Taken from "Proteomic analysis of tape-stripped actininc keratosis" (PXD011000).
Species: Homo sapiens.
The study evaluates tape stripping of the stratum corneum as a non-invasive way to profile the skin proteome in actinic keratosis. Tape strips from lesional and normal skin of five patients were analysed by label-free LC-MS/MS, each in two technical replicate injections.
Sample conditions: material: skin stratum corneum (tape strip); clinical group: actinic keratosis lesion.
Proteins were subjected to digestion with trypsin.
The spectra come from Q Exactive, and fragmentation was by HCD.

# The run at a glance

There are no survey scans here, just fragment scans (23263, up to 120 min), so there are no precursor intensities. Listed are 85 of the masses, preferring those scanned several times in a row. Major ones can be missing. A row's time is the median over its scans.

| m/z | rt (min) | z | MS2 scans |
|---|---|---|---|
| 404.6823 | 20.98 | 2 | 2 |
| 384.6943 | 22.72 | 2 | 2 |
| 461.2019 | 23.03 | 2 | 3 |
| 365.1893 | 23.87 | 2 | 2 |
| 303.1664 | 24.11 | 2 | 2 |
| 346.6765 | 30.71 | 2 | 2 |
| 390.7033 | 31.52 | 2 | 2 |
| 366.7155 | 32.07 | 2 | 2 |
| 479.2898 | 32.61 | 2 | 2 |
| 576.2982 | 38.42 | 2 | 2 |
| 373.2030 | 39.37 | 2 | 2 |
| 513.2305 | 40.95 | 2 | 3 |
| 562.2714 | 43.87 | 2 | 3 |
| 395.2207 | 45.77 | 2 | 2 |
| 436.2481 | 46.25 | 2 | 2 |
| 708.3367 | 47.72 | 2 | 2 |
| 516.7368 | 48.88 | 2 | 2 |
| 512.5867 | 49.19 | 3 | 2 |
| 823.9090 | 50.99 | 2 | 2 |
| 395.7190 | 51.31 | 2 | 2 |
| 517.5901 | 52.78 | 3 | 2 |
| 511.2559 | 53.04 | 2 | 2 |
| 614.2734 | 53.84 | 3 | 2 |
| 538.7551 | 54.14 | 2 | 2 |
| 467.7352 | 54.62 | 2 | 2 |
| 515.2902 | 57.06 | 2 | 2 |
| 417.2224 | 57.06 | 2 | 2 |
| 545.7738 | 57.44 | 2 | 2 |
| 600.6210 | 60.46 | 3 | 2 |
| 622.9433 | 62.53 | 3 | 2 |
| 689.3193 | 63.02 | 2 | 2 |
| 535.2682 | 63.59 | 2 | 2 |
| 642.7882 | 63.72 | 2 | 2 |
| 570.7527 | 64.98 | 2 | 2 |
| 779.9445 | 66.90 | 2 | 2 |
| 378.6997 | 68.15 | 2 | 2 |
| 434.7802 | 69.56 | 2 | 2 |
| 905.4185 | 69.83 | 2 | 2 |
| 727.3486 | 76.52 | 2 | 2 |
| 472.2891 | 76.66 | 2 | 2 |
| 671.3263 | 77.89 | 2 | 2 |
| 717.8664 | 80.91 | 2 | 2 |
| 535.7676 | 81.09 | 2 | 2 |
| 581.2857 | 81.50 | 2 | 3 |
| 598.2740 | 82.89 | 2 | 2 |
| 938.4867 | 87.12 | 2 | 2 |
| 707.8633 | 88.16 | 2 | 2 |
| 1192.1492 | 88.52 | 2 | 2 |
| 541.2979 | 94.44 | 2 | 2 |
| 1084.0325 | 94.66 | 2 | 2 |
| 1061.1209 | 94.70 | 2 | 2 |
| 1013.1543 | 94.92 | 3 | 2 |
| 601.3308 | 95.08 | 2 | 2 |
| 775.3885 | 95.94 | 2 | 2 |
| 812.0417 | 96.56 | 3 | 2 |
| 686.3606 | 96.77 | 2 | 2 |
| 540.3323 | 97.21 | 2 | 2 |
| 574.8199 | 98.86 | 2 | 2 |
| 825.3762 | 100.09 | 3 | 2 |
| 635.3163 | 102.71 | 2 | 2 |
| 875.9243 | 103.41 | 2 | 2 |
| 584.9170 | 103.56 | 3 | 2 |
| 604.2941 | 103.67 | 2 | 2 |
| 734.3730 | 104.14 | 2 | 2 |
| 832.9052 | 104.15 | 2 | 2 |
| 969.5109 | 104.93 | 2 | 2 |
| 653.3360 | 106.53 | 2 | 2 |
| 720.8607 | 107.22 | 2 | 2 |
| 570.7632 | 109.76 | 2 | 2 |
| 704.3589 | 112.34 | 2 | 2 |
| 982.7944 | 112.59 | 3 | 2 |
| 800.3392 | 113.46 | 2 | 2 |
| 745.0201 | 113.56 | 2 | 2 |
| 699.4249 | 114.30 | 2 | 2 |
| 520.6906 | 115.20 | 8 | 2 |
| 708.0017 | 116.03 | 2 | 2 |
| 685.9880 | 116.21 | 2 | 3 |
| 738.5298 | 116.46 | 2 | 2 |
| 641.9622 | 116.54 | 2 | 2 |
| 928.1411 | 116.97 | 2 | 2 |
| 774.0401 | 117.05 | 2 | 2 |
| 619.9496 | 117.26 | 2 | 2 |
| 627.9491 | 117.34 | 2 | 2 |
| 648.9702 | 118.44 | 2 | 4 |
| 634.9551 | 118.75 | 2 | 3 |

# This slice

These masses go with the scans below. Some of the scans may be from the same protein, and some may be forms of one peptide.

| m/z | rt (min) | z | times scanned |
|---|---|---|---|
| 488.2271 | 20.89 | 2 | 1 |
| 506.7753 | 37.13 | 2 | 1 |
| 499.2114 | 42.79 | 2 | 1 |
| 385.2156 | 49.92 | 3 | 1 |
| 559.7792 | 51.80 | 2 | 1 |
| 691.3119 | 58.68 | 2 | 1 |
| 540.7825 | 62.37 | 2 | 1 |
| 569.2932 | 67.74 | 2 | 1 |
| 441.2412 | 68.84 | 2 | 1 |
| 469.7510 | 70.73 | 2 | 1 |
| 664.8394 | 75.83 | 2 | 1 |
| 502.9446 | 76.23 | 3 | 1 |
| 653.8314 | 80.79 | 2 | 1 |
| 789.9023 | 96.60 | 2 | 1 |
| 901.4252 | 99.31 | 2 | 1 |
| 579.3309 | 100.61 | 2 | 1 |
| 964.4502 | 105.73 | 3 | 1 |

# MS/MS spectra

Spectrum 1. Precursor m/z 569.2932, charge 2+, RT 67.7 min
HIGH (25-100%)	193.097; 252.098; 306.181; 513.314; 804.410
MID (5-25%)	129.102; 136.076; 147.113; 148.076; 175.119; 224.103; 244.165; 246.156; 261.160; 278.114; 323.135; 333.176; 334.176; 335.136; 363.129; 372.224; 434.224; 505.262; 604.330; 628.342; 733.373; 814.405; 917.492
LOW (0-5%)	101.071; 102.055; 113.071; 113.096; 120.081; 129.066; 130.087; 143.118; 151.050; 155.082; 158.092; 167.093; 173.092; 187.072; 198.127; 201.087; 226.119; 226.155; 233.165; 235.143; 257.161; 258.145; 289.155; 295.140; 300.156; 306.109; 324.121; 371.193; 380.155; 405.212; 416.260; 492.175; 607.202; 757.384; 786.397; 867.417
Matched peaks: 147.113 (y1) | 333.176 (y3) | 434.224 (y4) | 505.262 (y5) | 604.330 (y6) | 733.373 (y7) | 804.410 (y8) | 917.492 (y9) | 334.176 (b2) | 405.212 (b3) | 129.102 (y1-H2O) | 130.087 (y1-NH3) | 258.145 (y2-H2O) | 786.397 (y8-H2O) | 193.097 (a1) | 306.181 (a2) | 155.082 (int. AT-H2O) | 173.092 (int. AT) | 187.072 (int. GE) | 201.087 (int. AE) | 300.156 (int. AEV) | 371.193 (int. AEVA) | 102.055 (E immonium) | 136.076 (Y immonium)
Top hit: [Carbamidomethyl]-YLAEVATGEK (very likely)
Protein: 14-3-3 protein gamma (YWHAG, P61981)

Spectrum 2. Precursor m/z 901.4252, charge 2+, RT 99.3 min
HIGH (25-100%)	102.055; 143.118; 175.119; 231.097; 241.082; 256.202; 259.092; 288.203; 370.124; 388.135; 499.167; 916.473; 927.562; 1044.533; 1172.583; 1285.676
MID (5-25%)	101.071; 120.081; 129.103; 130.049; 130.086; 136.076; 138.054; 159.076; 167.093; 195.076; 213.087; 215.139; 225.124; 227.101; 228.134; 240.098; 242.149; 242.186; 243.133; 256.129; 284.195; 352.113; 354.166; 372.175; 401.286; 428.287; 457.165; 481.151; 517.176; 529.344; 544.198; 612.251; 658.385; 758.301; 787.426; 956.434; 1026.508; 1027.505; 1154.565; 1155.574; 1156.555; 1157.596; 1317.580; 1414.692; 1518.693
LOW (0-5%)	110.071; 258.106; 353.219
Matched peaks: 175.119 (y1) | 288.203 (y2) | 401.286 (y3) | 529.344 (y4) | 658.385 (y5) | 787.426 (y6) | 916.473 (y7) | 1044.533 (y8) | 1172.583 (y9) | 1285.676 (y10) | 259.092 (b2) | 388.135 (b3) | 517.176 (b4) | 1026.508 (y8-H2O) | 1027.505 (y8-NH3) | 1154.565 (y9-H2O) | 1155.574 (y9-NH3) | 241.082 (b2-H2O) | 370.124 (b3-H2O) | 499.167 (b4-H2O) | 612.251 (b5-H2O) | 102.055 (a1) | 231.097 (a2) | 215.139 (int. EL-CO) | 225.124 (int. EL-H2O) | 240.098 (int. QE-H2O) | 242.149 (int. LQ) | 243.133 (int. EL) | 258.106 (int. QE) | 354.166 (int. EEL-H2O) | 372.175 (int. EEL) | 101.071 (Q immonium)
Top hit: EEEELQQEEEQLLR (near certain)
Protein: Trichohyalin (TCHH, Q07283)

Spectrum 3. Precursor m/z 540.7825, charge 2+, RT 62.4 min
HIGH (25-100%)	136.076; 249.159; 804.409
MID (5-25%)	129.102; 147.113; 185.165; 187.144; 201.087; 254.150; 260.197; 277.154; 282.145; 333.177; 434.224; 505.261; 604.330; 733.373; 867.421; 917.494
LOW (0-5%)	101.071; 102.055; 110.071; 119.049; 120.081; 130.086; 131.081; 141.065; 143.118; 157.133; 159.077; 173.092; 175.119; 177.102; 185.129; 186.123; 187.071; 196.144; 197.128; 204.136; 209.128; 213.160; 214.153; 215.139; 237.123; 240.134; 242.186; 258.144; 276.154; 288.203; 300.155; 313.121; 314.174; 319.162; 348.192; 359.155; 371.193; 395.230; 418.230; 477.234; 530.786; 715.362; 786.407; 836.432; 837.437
Relative to scan 1, this peptide measures about 57.02 Da lighter. Shared peaks include that scan's y1, y3, y4, y5, y6, y7, y8 and y9. Moved by the same mass: scan 1's b2 to 277.154, b3 to 348.192.
Matched peaks: 147.113 (y1) | 276.154 (y2) | 333.177 (y3) | 434.224 (y4) | 505.261 (y5) | 604.330 (y6) | 733.373 (y7) | 804.409 (y8) | 917.494 (y9) | 277.154 (b2) | 348.192 (b3) | 477.234 (b4) | 129.102 (y1-H2O) | 130.086 (y1-NH3) | 258.144 (y2-H2O) | 715.362 (y7-H2O) | 249.159 (a2) | 131.081 (int. TG-CO) | 141.065 (int. TG-H2O) | 157.133 (int. LA-CO) | 159.077 (int. TG) | 173.092 (int. AT) | 185.129 (int. LA) | 187.071 (int. GE) | 201.087 (int. AE) | 282.145 (int. AEV-H2O) | 300.155 (int. AEV) | 359.155 (int. ATGE) | 371.193 (int. AEVA) | 102.055 (E immonium) | 136.076 (Y immonium)
Top hit: YLAEVATGEK (near certain)
Protein: 14-3-3 protein gamma (YWHAG, P61981)

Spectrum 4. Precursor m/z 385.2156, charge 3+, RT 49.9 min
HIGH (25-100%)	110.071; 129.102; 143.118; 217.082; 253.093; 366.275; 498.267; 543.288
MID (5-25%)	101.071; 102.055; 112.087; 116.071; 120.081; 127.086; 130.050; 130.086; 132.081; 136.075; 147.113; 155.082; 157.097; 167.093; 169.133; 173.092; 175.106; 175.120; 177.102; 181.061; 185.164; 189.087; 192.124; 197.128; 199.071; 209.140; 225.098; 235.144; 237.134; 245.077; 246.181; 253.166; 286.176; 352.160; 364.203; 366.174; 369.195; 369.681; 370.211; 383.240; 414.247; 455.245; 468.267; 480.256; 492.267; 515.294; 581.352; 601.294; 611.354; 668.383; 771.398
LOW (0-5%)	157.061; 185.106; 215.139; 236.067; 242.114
Matched peaks: 147.113 (y1) | 246.181 (y2) | 383.240 (y3) | 192.124 (y3²⁺) | 498.267 (y4) | 611.354 (y5) | 492.267 (y8²⁺) | 414.247 (b3) | 543.288 (b4) | 771.398 (b6) | 129.102 (y1-H2O) | 130.086 (y1-NH3) | 480.256 (y4-H2O) | 143.118 (a1) | 515.294 (a4) | 352.160 (int. DHV) | 102.055 (E immonium) | 110.071 (H immonium) | 112.087 (R-NH3 immonium)
Top hit: [Carbamidomethyl]-LRSEIDHVK (likely)
Protein: Keratin, type II cytoskeletal 6A (KRT6A, P02538) (or a close relative), if the peptide is right

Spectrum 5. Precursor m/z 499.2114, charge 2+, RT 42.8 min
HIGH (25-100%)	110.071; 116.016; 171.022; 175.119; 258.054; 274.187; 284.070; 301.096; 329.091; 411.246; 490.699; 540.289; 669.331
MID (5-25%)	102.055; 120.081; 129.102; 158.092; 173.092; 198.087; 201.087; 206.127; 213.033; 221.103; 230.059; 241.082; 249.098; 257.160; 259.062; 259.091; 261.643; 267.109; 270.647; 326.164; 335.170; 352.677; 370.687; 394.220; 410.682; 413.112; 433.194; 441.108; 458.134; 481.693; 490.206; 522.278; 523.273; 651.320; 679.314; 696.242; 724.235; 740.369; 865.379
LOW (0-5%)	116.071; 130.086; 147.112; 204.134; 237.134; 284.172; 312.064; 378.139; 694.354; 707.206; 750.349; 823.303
Matched peaks: 175.119 (y1) | 274.187 (y2) | 411.246 (y3) | 540.289 (y4) | 270.647 (y4²⁺) | 669.331 (y5) | 335.170 (y5²⁺) | 740.369 (y6) | 370.687 (y6²⁺) | 258.054 (b2) | 329.091 (b3) | 458.134 (b4) | 724.235 (b6) | 823.303 (b7) | 158.092 (y1-NH3) | 257.160 (y2-NH3) | 394.220 (y3-NH3) | 522.278 (y4-H2O) | 261.643 (y4-H2O²⁺) | 651.320 (y5-H2O) | 326.164 (y5-H2O²⁺) | 312.064 (b3-NH3) | 441.108 (b4-NH3) | 707.206 (b6-NH3) | 116.016 (a1) | 230.059 (a2) | 301.096 (a3) | 696.242 (a6) | 490.206 (precursor-H2O²⁺) | 490.699 (precursor-NH3²⁺) | 173.092 (int. AE-CO) | 201.087 (int. AE) | 237.134 (int. HV) | 241.082 (int. EE-H2O) | 249.098 (int. EH-H2O) | 259.091 (int. EE) | 267.109 (int. EH) | 102.055 (E immonium) | 110.071 (H immonium)
Top hit: C[Pyro-carbamidomethyl]NAEEHVR (likely)
Protein: Lysosome-associated membrane glycoprotein 1 (LAMP1, P11279), if the peptide is right

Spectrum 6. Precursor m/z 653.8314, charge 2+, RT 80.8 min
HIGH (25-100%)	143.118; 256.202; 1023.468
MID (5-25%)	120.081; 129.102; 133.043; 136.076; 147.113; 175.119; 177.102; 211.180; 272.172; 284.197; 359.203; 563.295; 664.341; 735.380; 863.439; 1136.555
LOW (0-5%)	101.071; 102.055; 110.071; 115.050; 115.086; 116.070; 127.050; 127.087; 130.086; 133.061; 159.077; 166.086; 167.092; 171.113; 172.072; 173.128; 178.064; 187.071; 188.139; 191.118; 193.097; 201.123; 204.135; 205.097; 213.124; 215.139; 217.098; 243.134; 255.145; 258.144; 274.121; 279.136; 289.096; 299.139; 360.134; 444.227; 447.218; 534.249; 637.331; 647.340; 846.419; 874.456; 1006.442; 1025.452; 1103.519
Matched peaks: 175.119 (y1) | 272.172 (y2) | 359.203 (y3) | 563.295 (y5) | 664.341 (y6) | 735.380 (y7) | 863.439 (y8) | 1023.468 (y9) | 1136.555 (y10) | 171.113 (b1) | 284.197 (b2) | 444.227 (b3) | 255.145 (y2-NH3) | 1006.442 (y9-NH3) | 143.118 (a1) | 256.202 (a2) | 159.077 (int. TG) | 177.102 (int. GF-CO) | 205.097 (int. GF) | 274.121 (int. IC[Carbamidomethyl]) | 289.096 (int. C[Carbamidomethyl]Q) | 360.134 (int. C[Carbamidomethyl]QA) | 101.071 (Q immonium) | 120.081 (F immonium) | 133.043 (C(cam) immonium)
Top hit: [Carbamidomethyl]-LIC[Carbamidomethyl]QATGFSPR (very likely)
Protein: Immunoglobulin heavy constant mu (IGHM, P01871) (or a close relative)

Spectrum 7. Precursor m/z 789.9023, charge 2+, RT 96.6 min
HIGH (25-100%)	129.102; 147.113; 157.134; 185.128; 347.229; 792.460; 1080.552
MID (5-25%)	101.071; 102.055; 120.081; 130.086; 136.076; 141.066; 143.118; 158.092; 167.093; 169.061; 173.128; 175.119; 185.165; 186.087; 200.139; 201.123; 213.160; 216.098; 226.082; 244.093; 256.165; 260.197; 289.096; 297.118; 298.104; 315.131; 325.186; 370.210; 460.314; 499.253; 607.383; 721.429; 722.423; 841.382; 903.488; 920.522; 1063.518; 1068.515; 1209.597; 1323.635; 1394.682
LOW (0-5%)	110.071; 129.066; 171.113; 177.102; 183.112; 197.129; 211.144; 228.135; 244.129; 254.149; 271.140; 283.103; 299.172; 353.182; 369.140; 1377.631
Matched peaks: 147.113 (y1) | 260.197 (y2) | 347.229 (y3) | 460.314 (y4) | 607.383 (y5) | 721.429 (y6) | 792.460 (y7) | 920.522 (y8) | 1080.552 (y9) | 1209.597 (y10) | 1323.635 (y11) | 1394.682 (y12) | 185.128 (b2) | 256.165 (b3) | 370.210 (b4) | 499.253 (b5) | 129.102 (y1-H2O) | 130.086 (y1-NH3) | 903.488 (y8-NH3) | 1063.518 (y9-NH3) | 353.182 (b4-NH3) | 157.134 (a2) | 158.092 (int. AN-CO) | 173.128 (int. IS-CO) | 183.112 (int. IS-H2O) | 186.087 (int. AN) | 201.123 (int. IS) | 216.098 (int. NE-CO) | 226.082 (int. NE-H2O) | 244.093 (int. NE) | 289.096 (int. C[Carbamidomethyl]Q) | 297.118 (int. ANE-H2O) | 299.172 (int. IAN) | 315.131 (int. ANE) | 101.071 (Q immonium) | 102.055 (E immonium) | 120.081 (F immonium)
Top hit: AIANEC[Carbamidomethyl]QANFISIK (near certain)
Protein: Transitional endoplasmic reticulum ATPase (VCP, P55072)

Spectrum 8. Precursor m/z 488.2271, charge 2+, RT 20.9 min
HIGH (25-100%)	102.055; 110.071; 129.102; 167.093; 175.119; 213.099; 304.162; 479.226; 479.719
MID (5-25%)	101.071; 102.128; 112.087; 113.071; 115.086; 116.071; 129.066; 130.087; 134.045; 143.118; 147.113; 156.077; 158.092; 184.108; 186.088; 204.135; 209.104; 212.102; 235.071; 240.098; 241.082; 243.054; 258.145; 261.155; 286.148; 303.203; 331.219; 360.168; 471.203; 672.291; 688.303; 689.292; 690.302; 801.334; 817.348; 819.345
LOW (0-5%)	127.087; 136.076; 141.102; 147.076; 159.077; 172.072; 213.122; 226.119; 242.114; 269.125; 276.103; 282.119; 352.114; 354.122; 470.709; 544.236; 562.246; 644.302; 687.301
Matched peaks: 175.119 (y1) | 304.162 (y2) | 562.246 (y4) | 690.302 (y5) | 819.345 (y6) | 286.148 (b2) | 672.291 (b5) | 801.334 (b6) | 158.092 (y1-NH3) | 544.236 (y4-H2O) | 269.125 (b2-NH3) | 644.302 (a5) | 479.226 (precursor-H2O²⁺) | 479.719 (precursor-NH3²⁺) | 101.071 (Q immonium) | 102.055 (E immonium) | 112.087 (R-NH3 immonium)
Top hit: REQEEER (likely)

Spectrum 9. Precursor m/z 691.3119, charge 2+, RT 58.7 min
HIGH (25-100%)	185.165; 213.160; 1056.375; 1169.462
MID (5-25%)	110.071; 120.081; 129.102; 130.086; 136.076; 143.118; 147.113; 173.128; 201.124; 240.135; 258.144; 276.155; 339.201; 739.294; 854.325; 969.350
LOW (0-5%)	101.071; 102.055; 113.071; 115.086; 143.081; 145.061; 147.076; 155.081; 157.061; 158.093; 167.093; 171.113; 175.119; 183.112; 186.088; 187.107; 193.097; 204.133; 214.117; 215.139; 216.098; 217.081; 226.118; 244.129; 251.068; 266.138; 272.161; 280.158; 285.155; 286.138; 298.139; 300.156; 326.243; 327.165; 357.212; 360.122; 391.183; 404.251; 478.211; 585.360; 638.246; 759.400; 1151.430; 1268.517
Matched peaks: 147.113 (y1) | 276.155 (y2) | 391.183 (y3) | 478.211 (y4) | 638.246 (y5) | 739.294 (y6) | 854.325 (y7) | 969.350 (y8) | 1056.375 (y9) | 1169.462 (y10) | 1268.517 (y11) | 213.160 (b2) | 326.243 (b3) | 129.102 (y1-H2O) | 130.086 (y1-NH3) | 258.144 (y2-H2O) | 185.165 (a2) | 173.128 (int. LS-CO) | 183.112 (int. LS-H2O) | 201.124 (int. LS) | 217.081 (int. DT) | 102.055 (E immonium)
Top hit: IVLSDDTC[Carbamidomethyl]SDEK (near certain)
Protein: Transitional endoplasmic reticulum ATPase (VCP, P55072)

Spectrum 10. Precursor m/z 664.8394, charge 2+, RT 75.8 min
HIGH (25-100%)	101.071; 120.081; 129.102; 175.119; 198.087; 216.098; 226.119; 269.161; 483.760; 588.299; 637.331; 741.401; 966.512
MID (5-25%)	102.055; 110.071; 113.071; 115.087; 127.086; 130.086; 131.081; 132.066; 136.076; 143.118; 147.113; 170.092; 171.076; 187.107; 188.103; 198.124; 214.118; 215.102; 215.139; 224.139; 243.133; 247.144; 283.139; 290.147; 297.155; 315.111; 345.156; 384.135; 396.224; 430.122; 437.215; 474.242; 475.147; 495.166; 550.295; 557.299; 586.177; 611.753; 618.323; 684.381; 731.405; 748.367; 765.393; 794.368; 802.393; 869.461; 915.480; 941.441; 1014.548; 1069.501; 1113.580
Matched peaks: 175.119 (y1) | 474.242 (y5) | 684.381 (y7) | 741.401 (y8) | 869.461 (y9) | 966.512 (y10) | 483.760 (y10²⁺) | 1113.580 (y11) | 557.299 (y11²⁺) | 216.098 (b2) | 198.087 (b2-H2O) | 345.156 (b3-H2O) | 101.071 (a1) | 188.103 (a2) | 198.124 (int. PQ-CO) | 226.119 (int. PQ) | 283.139 (int. PQG) | 396.224 (int. QGPI) | 550.295 (int. PQGPIG) | 120.081 (F immonium)
Top hit: [Carbamidomethyl]-ASFPQGPIGGANR (likely)
Protein: Acyl-protein thioesterase 1 (LYPLA1, O75608), if the peptide is right

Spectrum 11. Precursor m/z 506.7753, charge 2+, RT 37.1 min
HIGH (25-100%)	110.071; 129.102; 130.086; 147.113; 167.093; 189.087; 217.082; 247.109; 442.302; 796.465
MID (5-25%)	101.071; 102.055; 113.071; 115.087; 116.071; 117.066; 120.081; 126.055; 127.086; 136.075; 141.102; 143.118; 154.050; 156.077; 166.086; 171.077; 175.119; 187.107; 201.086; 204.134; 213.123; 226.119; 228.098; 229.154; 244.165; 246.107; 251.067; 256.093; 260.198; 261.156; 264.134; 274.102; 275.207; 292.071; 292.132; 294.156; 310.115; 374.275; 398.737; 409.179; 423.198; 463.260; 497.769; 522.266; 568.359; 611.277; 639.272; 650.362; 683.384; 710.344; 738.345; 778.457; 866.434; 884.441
Matched peaks: 147.113 (y1) | 275.207 (y2) | 374.275 (y3) | 568.359 (y4) | 683.384 (y5) | 796.465 (y6) | 398.737 (y6²⁺) | 463.260 (y7²⁺) | 217.082 (b2) | 639.272 (b5) | 738.345 (b6) | 866.434 (b7) | 129.102 (y1-H2O) | 130.086 (y1-NH3) | 778.457 (y6-H2O) | 189.087 (a2) | 611.277 (a5) | 710.344 (a6) | 497.769 (precursor-H2O²⁺) | 294.156 (int. H[Carbamidomethyl]V) | 310.115 (int. DH[Carbamidomethyl]) | 423.198 (int. IDH[Carbamidomethyl]) | 522.266 (int. IDH[Carbamidomethyl]V) | 102.055 (E immonium) | 110.071 (H immonium)
Top hit: SEIDH[Carbamidomethyl]VKK (likely)
Protein: Keratin, type II cytoskeletal 6A (KRT6A, P02538) (or a close relative), if the peptide is right

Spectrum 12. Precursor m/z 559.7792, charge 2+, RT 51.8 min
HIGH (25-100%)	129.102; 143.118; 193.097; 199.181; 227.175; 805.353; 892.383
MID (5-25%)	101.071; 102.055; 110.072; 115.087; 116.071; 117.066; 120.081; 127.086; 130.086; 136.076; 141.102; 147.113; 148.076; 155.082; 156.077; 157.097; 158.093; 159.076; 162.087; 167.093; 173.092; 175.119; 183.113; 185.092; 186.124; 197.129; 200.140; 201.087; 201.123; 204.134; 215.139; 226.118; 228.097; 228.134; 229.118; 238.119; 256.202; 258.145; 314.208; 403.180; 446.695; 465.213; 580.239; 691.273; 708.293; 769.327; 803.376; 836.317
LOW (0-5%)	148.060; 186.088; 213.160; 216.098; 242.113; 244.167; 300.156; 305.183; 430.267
Matched peaks: none made
Top hit: none found

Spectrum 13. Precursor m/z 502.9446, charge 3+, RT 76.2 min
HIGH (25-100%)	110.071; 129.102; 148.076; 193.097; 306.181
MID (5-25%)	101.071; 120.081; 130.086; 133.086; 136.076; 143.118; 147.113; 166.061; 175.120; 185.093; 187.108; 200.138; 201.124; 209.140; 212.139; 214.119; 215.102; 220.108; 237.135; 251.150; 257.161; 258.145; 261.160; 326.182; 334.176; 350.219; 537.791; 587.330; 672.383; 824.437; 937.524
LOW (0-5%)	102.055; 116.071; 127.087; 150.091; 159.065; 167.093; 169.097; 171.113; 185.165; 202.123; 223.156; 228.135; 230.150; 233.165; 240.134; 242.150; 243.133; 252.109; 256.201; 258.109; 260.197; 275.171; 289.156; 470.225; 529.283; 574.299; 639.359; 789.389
Matched peaks: 147.113 (y1) | 275.171 (y2) | 639.359 (y5) | 824.437 (y7) | 937.524 (y8) | 537.791 (y9²⁺) | 587.330 (y10²⁺) | 334.176 (b2) | 129.102 (y1-H2O) | 130.086 (y1-NH3) | 257.161 (y2-H2O) | 258.145 (y2-NH3) | 529.283 (y9-NH3²⁺) | 193.097 (a1) | 306.181 (a2) | 143.118 (int. LG-CO) | 171.113 (int. LG) | 200.138 (int. NL-CO) | 209.140 (int. VH-CO) | 223.156 (int. HL-CO) | 228.135 (int. NL) | 237.135 (int. VH) | 242.150 (int. LQ) | 251.150 (int. HL) | 252.109 (int. HN) | 350.219 (int. IVH) | 101.071 (Q immonium) | 110.071 (H immonium) | 136.076 (Y immonium)
Top hit: [Carbamidomethyl]-YIVHLGQHNLQK (toss-up)
Protein: Kallikrein-11 (KLK11, Q9UBX7), if the peptide is right

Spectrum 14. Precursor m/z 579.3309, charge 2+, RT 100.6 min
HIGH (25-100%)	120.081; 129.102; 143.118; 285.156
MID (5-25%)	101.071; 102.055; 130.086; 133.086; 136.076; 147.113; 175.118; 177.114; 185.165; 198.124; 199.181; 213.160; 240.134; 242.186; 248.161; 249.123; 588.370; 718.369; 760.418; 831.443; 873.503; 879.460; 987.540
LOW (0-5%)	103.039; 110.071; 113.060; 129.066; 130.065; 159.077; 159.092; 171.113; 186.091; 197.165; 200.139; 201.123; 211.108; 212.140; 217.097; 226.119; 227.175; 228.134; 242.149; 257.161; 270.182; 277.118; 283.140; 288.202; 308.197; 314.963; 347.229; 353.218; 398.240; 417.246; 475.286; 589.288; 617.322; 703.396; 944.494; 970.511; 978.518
Matched peaks: 147.113 (y1) | 248.161 (y2) | 347.229 (y3) | 475.286 (y4) | 588.370 (y5) | 703.396 (y6) | 760.418 (y7) | 873.503 (y8) | 987.540 (y9) | 171.113 (b1) | 285.156 (b2) | 398.240 (b3) | 129.102 (y1-H2O) | 130.086 (y1-NH3) | 970.511 (y9-NH3) | 143.118 (a1) | 257.161 (a2) | 101.071 (Q immonium)
Top hit: [Carbamidomethyl]-LNIGDLQVTK (very likely)
Protein: 26S proteasome non-ATPase regulatory subunit 13 (PSMD13, Q9UNM6)

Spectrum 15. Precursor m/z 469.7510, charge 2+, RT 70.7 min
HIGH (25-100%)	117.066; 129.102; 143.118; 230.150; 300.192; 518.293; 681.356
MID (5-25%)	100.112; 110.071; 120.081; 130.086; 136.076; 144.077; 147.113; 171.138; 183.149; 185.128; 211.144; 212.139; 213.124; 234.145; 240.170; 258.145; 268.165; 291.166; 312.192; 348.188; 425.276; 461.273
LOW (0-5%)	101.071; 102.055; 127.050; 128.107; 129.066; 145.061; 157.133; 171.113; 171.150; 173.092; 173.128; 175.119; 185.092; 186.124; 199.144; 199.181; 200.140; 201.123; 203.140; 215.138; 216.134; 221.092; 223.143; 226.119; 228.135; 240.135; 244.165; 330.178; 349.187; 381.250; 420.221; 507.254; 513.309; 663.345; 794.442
Matched peaks: 147.113 (y1) | 234.145 (y2) | 291.166 (y3) | 348.188 (y4) | 461.273 (y5) | 518.293 (y6) | 681.356 (y7) | 794.442 (y8) | 145.061 (b1) | 258.145 (b2) | 129.102 (y1-H2O) | 130.086 (y1-NH3) | 216.134 (y2-H2O) | 330.178 (y4-H2O) | 663.345 (y7-H2O) | 240.135 (b2-H2O) | 117.066 (a1) | 230.150 (a2) | 143.118 (int. GL-CO) | 171.113 (int. GL) | 221.092 (int. YG) | 228.135 (int. GLG) | 136.076 (Y immonium)
Top hit: [Carbamidomethyl]-SLYGLGGSK (very likely)
Protein: Keratin, type II cytoskeletal 6A (KRT6A, P02538) (or a close relative)

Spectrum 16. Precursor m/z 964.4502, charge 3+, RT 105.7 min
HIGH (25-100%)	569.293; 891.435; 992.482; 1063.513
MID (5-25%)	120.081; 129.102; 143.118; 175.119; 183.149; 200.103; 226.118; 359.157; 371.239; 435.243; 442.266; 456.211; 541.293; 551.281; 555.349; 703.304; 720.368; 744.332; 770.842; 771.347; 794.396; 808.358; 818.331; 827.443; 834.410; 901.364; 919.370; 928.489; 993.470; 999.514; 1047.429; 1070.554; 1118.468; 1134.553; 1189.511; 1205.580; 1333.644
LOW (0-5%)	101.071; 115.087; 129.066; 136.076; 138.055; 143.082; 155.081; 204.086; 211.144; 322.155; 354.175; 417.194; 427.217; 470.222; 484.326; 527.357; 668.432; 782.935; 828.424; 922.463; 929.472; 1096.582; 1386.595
Matched peaks: 175.119 (y1) | 322.155 (y2) | 435.243 (y3) | 720.368 (y6) | 834.410 (y7) | 891.435 (y8) | 992.482 (y9) | 1063.513 (y10) | 1134.553 (y11) | 1205.580 (y12) | 1333.644 (y14) | 359.157 (b4) | 456.211 (b5) | 569.293 (b6) | 794.396 (b9) | 922.463 (b11) | 1386.595 (b15) | 371.239 (y3-CH4SO) | 484.326 (y4-CH4SO) | 928.489 (y9-CH4SO) | 999.514 (y10-CH4SO) | 1070.554 (y11-CH4SO) | 551.281 (b6-H2O) | 129.102 (a2) | 541.293 (a6) | 101.071 (int. GA-CO) | 115.087 (int. AA-CO) | 129.066 (int. GA) | 143.082 (int. AA) | 155.081 (int. PG) | 183.149 (int. PI-CO) | 200.103 (int. AGA) | 211.144 (int. PI) | 226.118 (int. PGA) | 354.175 (int. PGAGA) | 136.076 (Y immonium)
Top hit: VGDSPIPGAGAYADDTAGAAAATGNGDILM[Oxidation]R (near certain)
Protein: N(4)-(beta-N-acetylglucosaminyl)-L-asparaginase (AGA, P20933)

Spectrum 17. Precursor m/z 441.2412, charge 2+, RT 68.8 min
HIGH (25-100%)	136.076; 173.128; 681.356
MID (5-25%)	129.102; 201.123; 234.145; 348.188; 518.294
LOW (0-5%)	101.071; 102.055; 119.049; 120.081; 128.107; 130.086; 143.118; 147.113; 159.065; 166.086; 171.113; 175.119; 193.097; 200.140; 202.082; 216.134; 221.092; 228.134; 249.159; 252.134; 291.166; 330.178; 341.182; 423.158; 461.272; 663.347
Compared with scan 15, this peptide measures about 57.02 Da lighter. The peaks in common include scan 15's y1, y2, y3, y4, y5, y6 and y7. Shifted by that mass: scan 15's b2 to 201.123.
Matched peaks: 147.113 (y1) | 234.145 (y2) | 291.166 (y3) | 348.188 (y4) | 461.272 (y5) | 518.294 (y6) | 681.356 (y7) | 341.182 (y7²⁺) | 201.123 (b2) | 129.102 (y1-H2O) | 130.086 (y1-NH3) | 216.134 (y2-H2O) | 330.178 (y4-H2O) | 166.086 (y4-NH3²⁺) | 663.347 (y7-H2O) | 173.128 (a2) | 143.118 (int. GL-CO) | 171.113 (int. GL) | 193.097 (int. YG-CO) | 202.082 (int. GGS) | 221.092 (int. YG) | 228.134 (int. GLG) | 136.076 (Y immonium)
Top hit: SLYGLGGSK (near certain)
Protein: Keratin, type II cytoskeletal 6A (KRT6A, P02538) (or a close relative)

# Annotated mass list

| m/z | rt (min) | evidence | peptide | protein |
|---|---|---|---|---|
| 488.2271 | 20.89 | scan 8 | REQEEER (uncertain) | - |
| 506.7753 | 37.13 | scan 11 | SEIDH[Carbamidomethyl]VKK (uncertain) | KRT6A (or a close relative), if the peptide is right |
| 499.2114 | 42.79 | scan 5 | C[Pyro-carbamidomethyl]NAEEHVR (uncertain) | LAMP1, if the peptide is right |
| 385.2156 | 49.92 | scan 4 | [Carbamidomethyl]-LRSEIDHVK (uncertain) | KRT6A (or a close relative), if the peptide is right |
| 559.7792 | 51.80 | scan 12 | unknown | - |
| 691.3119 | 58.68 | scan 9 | IVLSDDTC[Carbamidomethyl]SDEK | VCP |
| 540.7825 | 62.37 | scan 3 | YLAEVATGEK | YWHAG |
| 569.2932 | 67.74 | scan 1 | [Carbamidomethyl]-YLAEVATGEK | YWHAG |
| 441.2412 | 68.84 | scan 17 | SLYGLGGSK | KRT6A (or a close relative) |
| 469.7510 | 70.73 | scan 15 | [Carbamidomethyl]-SLYGLGGSK | KRT6A (or a close relative) |
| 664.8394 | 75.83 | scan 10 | [Carbamidomethyl]-ASFPQGPIGGANR (uncertain) | LYPLA1, if the peptide is right |
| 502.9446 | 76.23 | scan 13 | [Carbamidomethyl]-YIVHLGQHNLQK (uncertain) | KLK11, if the peptide is right |
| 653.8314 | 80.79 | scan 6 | [Carbamidomethyl]-LIC[Carbamidomethyl]QATGFSPR | IGHM (or a close relative) |
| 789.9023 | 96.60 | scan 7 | AIANEC[Carbamidomethyl]QANFISIK | VCP |
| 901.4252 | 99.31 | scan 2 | EEEELQQEEEQLLR | TCHH |
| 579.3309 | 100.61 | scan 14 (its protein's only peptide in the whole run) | [Carbamidomethyl]-LNIGDLQVTK | PSMD13 (rests on one peptide) |
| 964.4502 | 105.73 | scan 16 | VGDSPIPGAGAYADDTAGAAAATGNGDILM[Oxidation]R | AGA |

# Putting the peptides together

- Scans 7 and 9: 2 peptides of Transitional endoplasmic reticulum ATPase (VCP, P55072). These scans cover residues 70-81 and 530-543 of its 806 residues.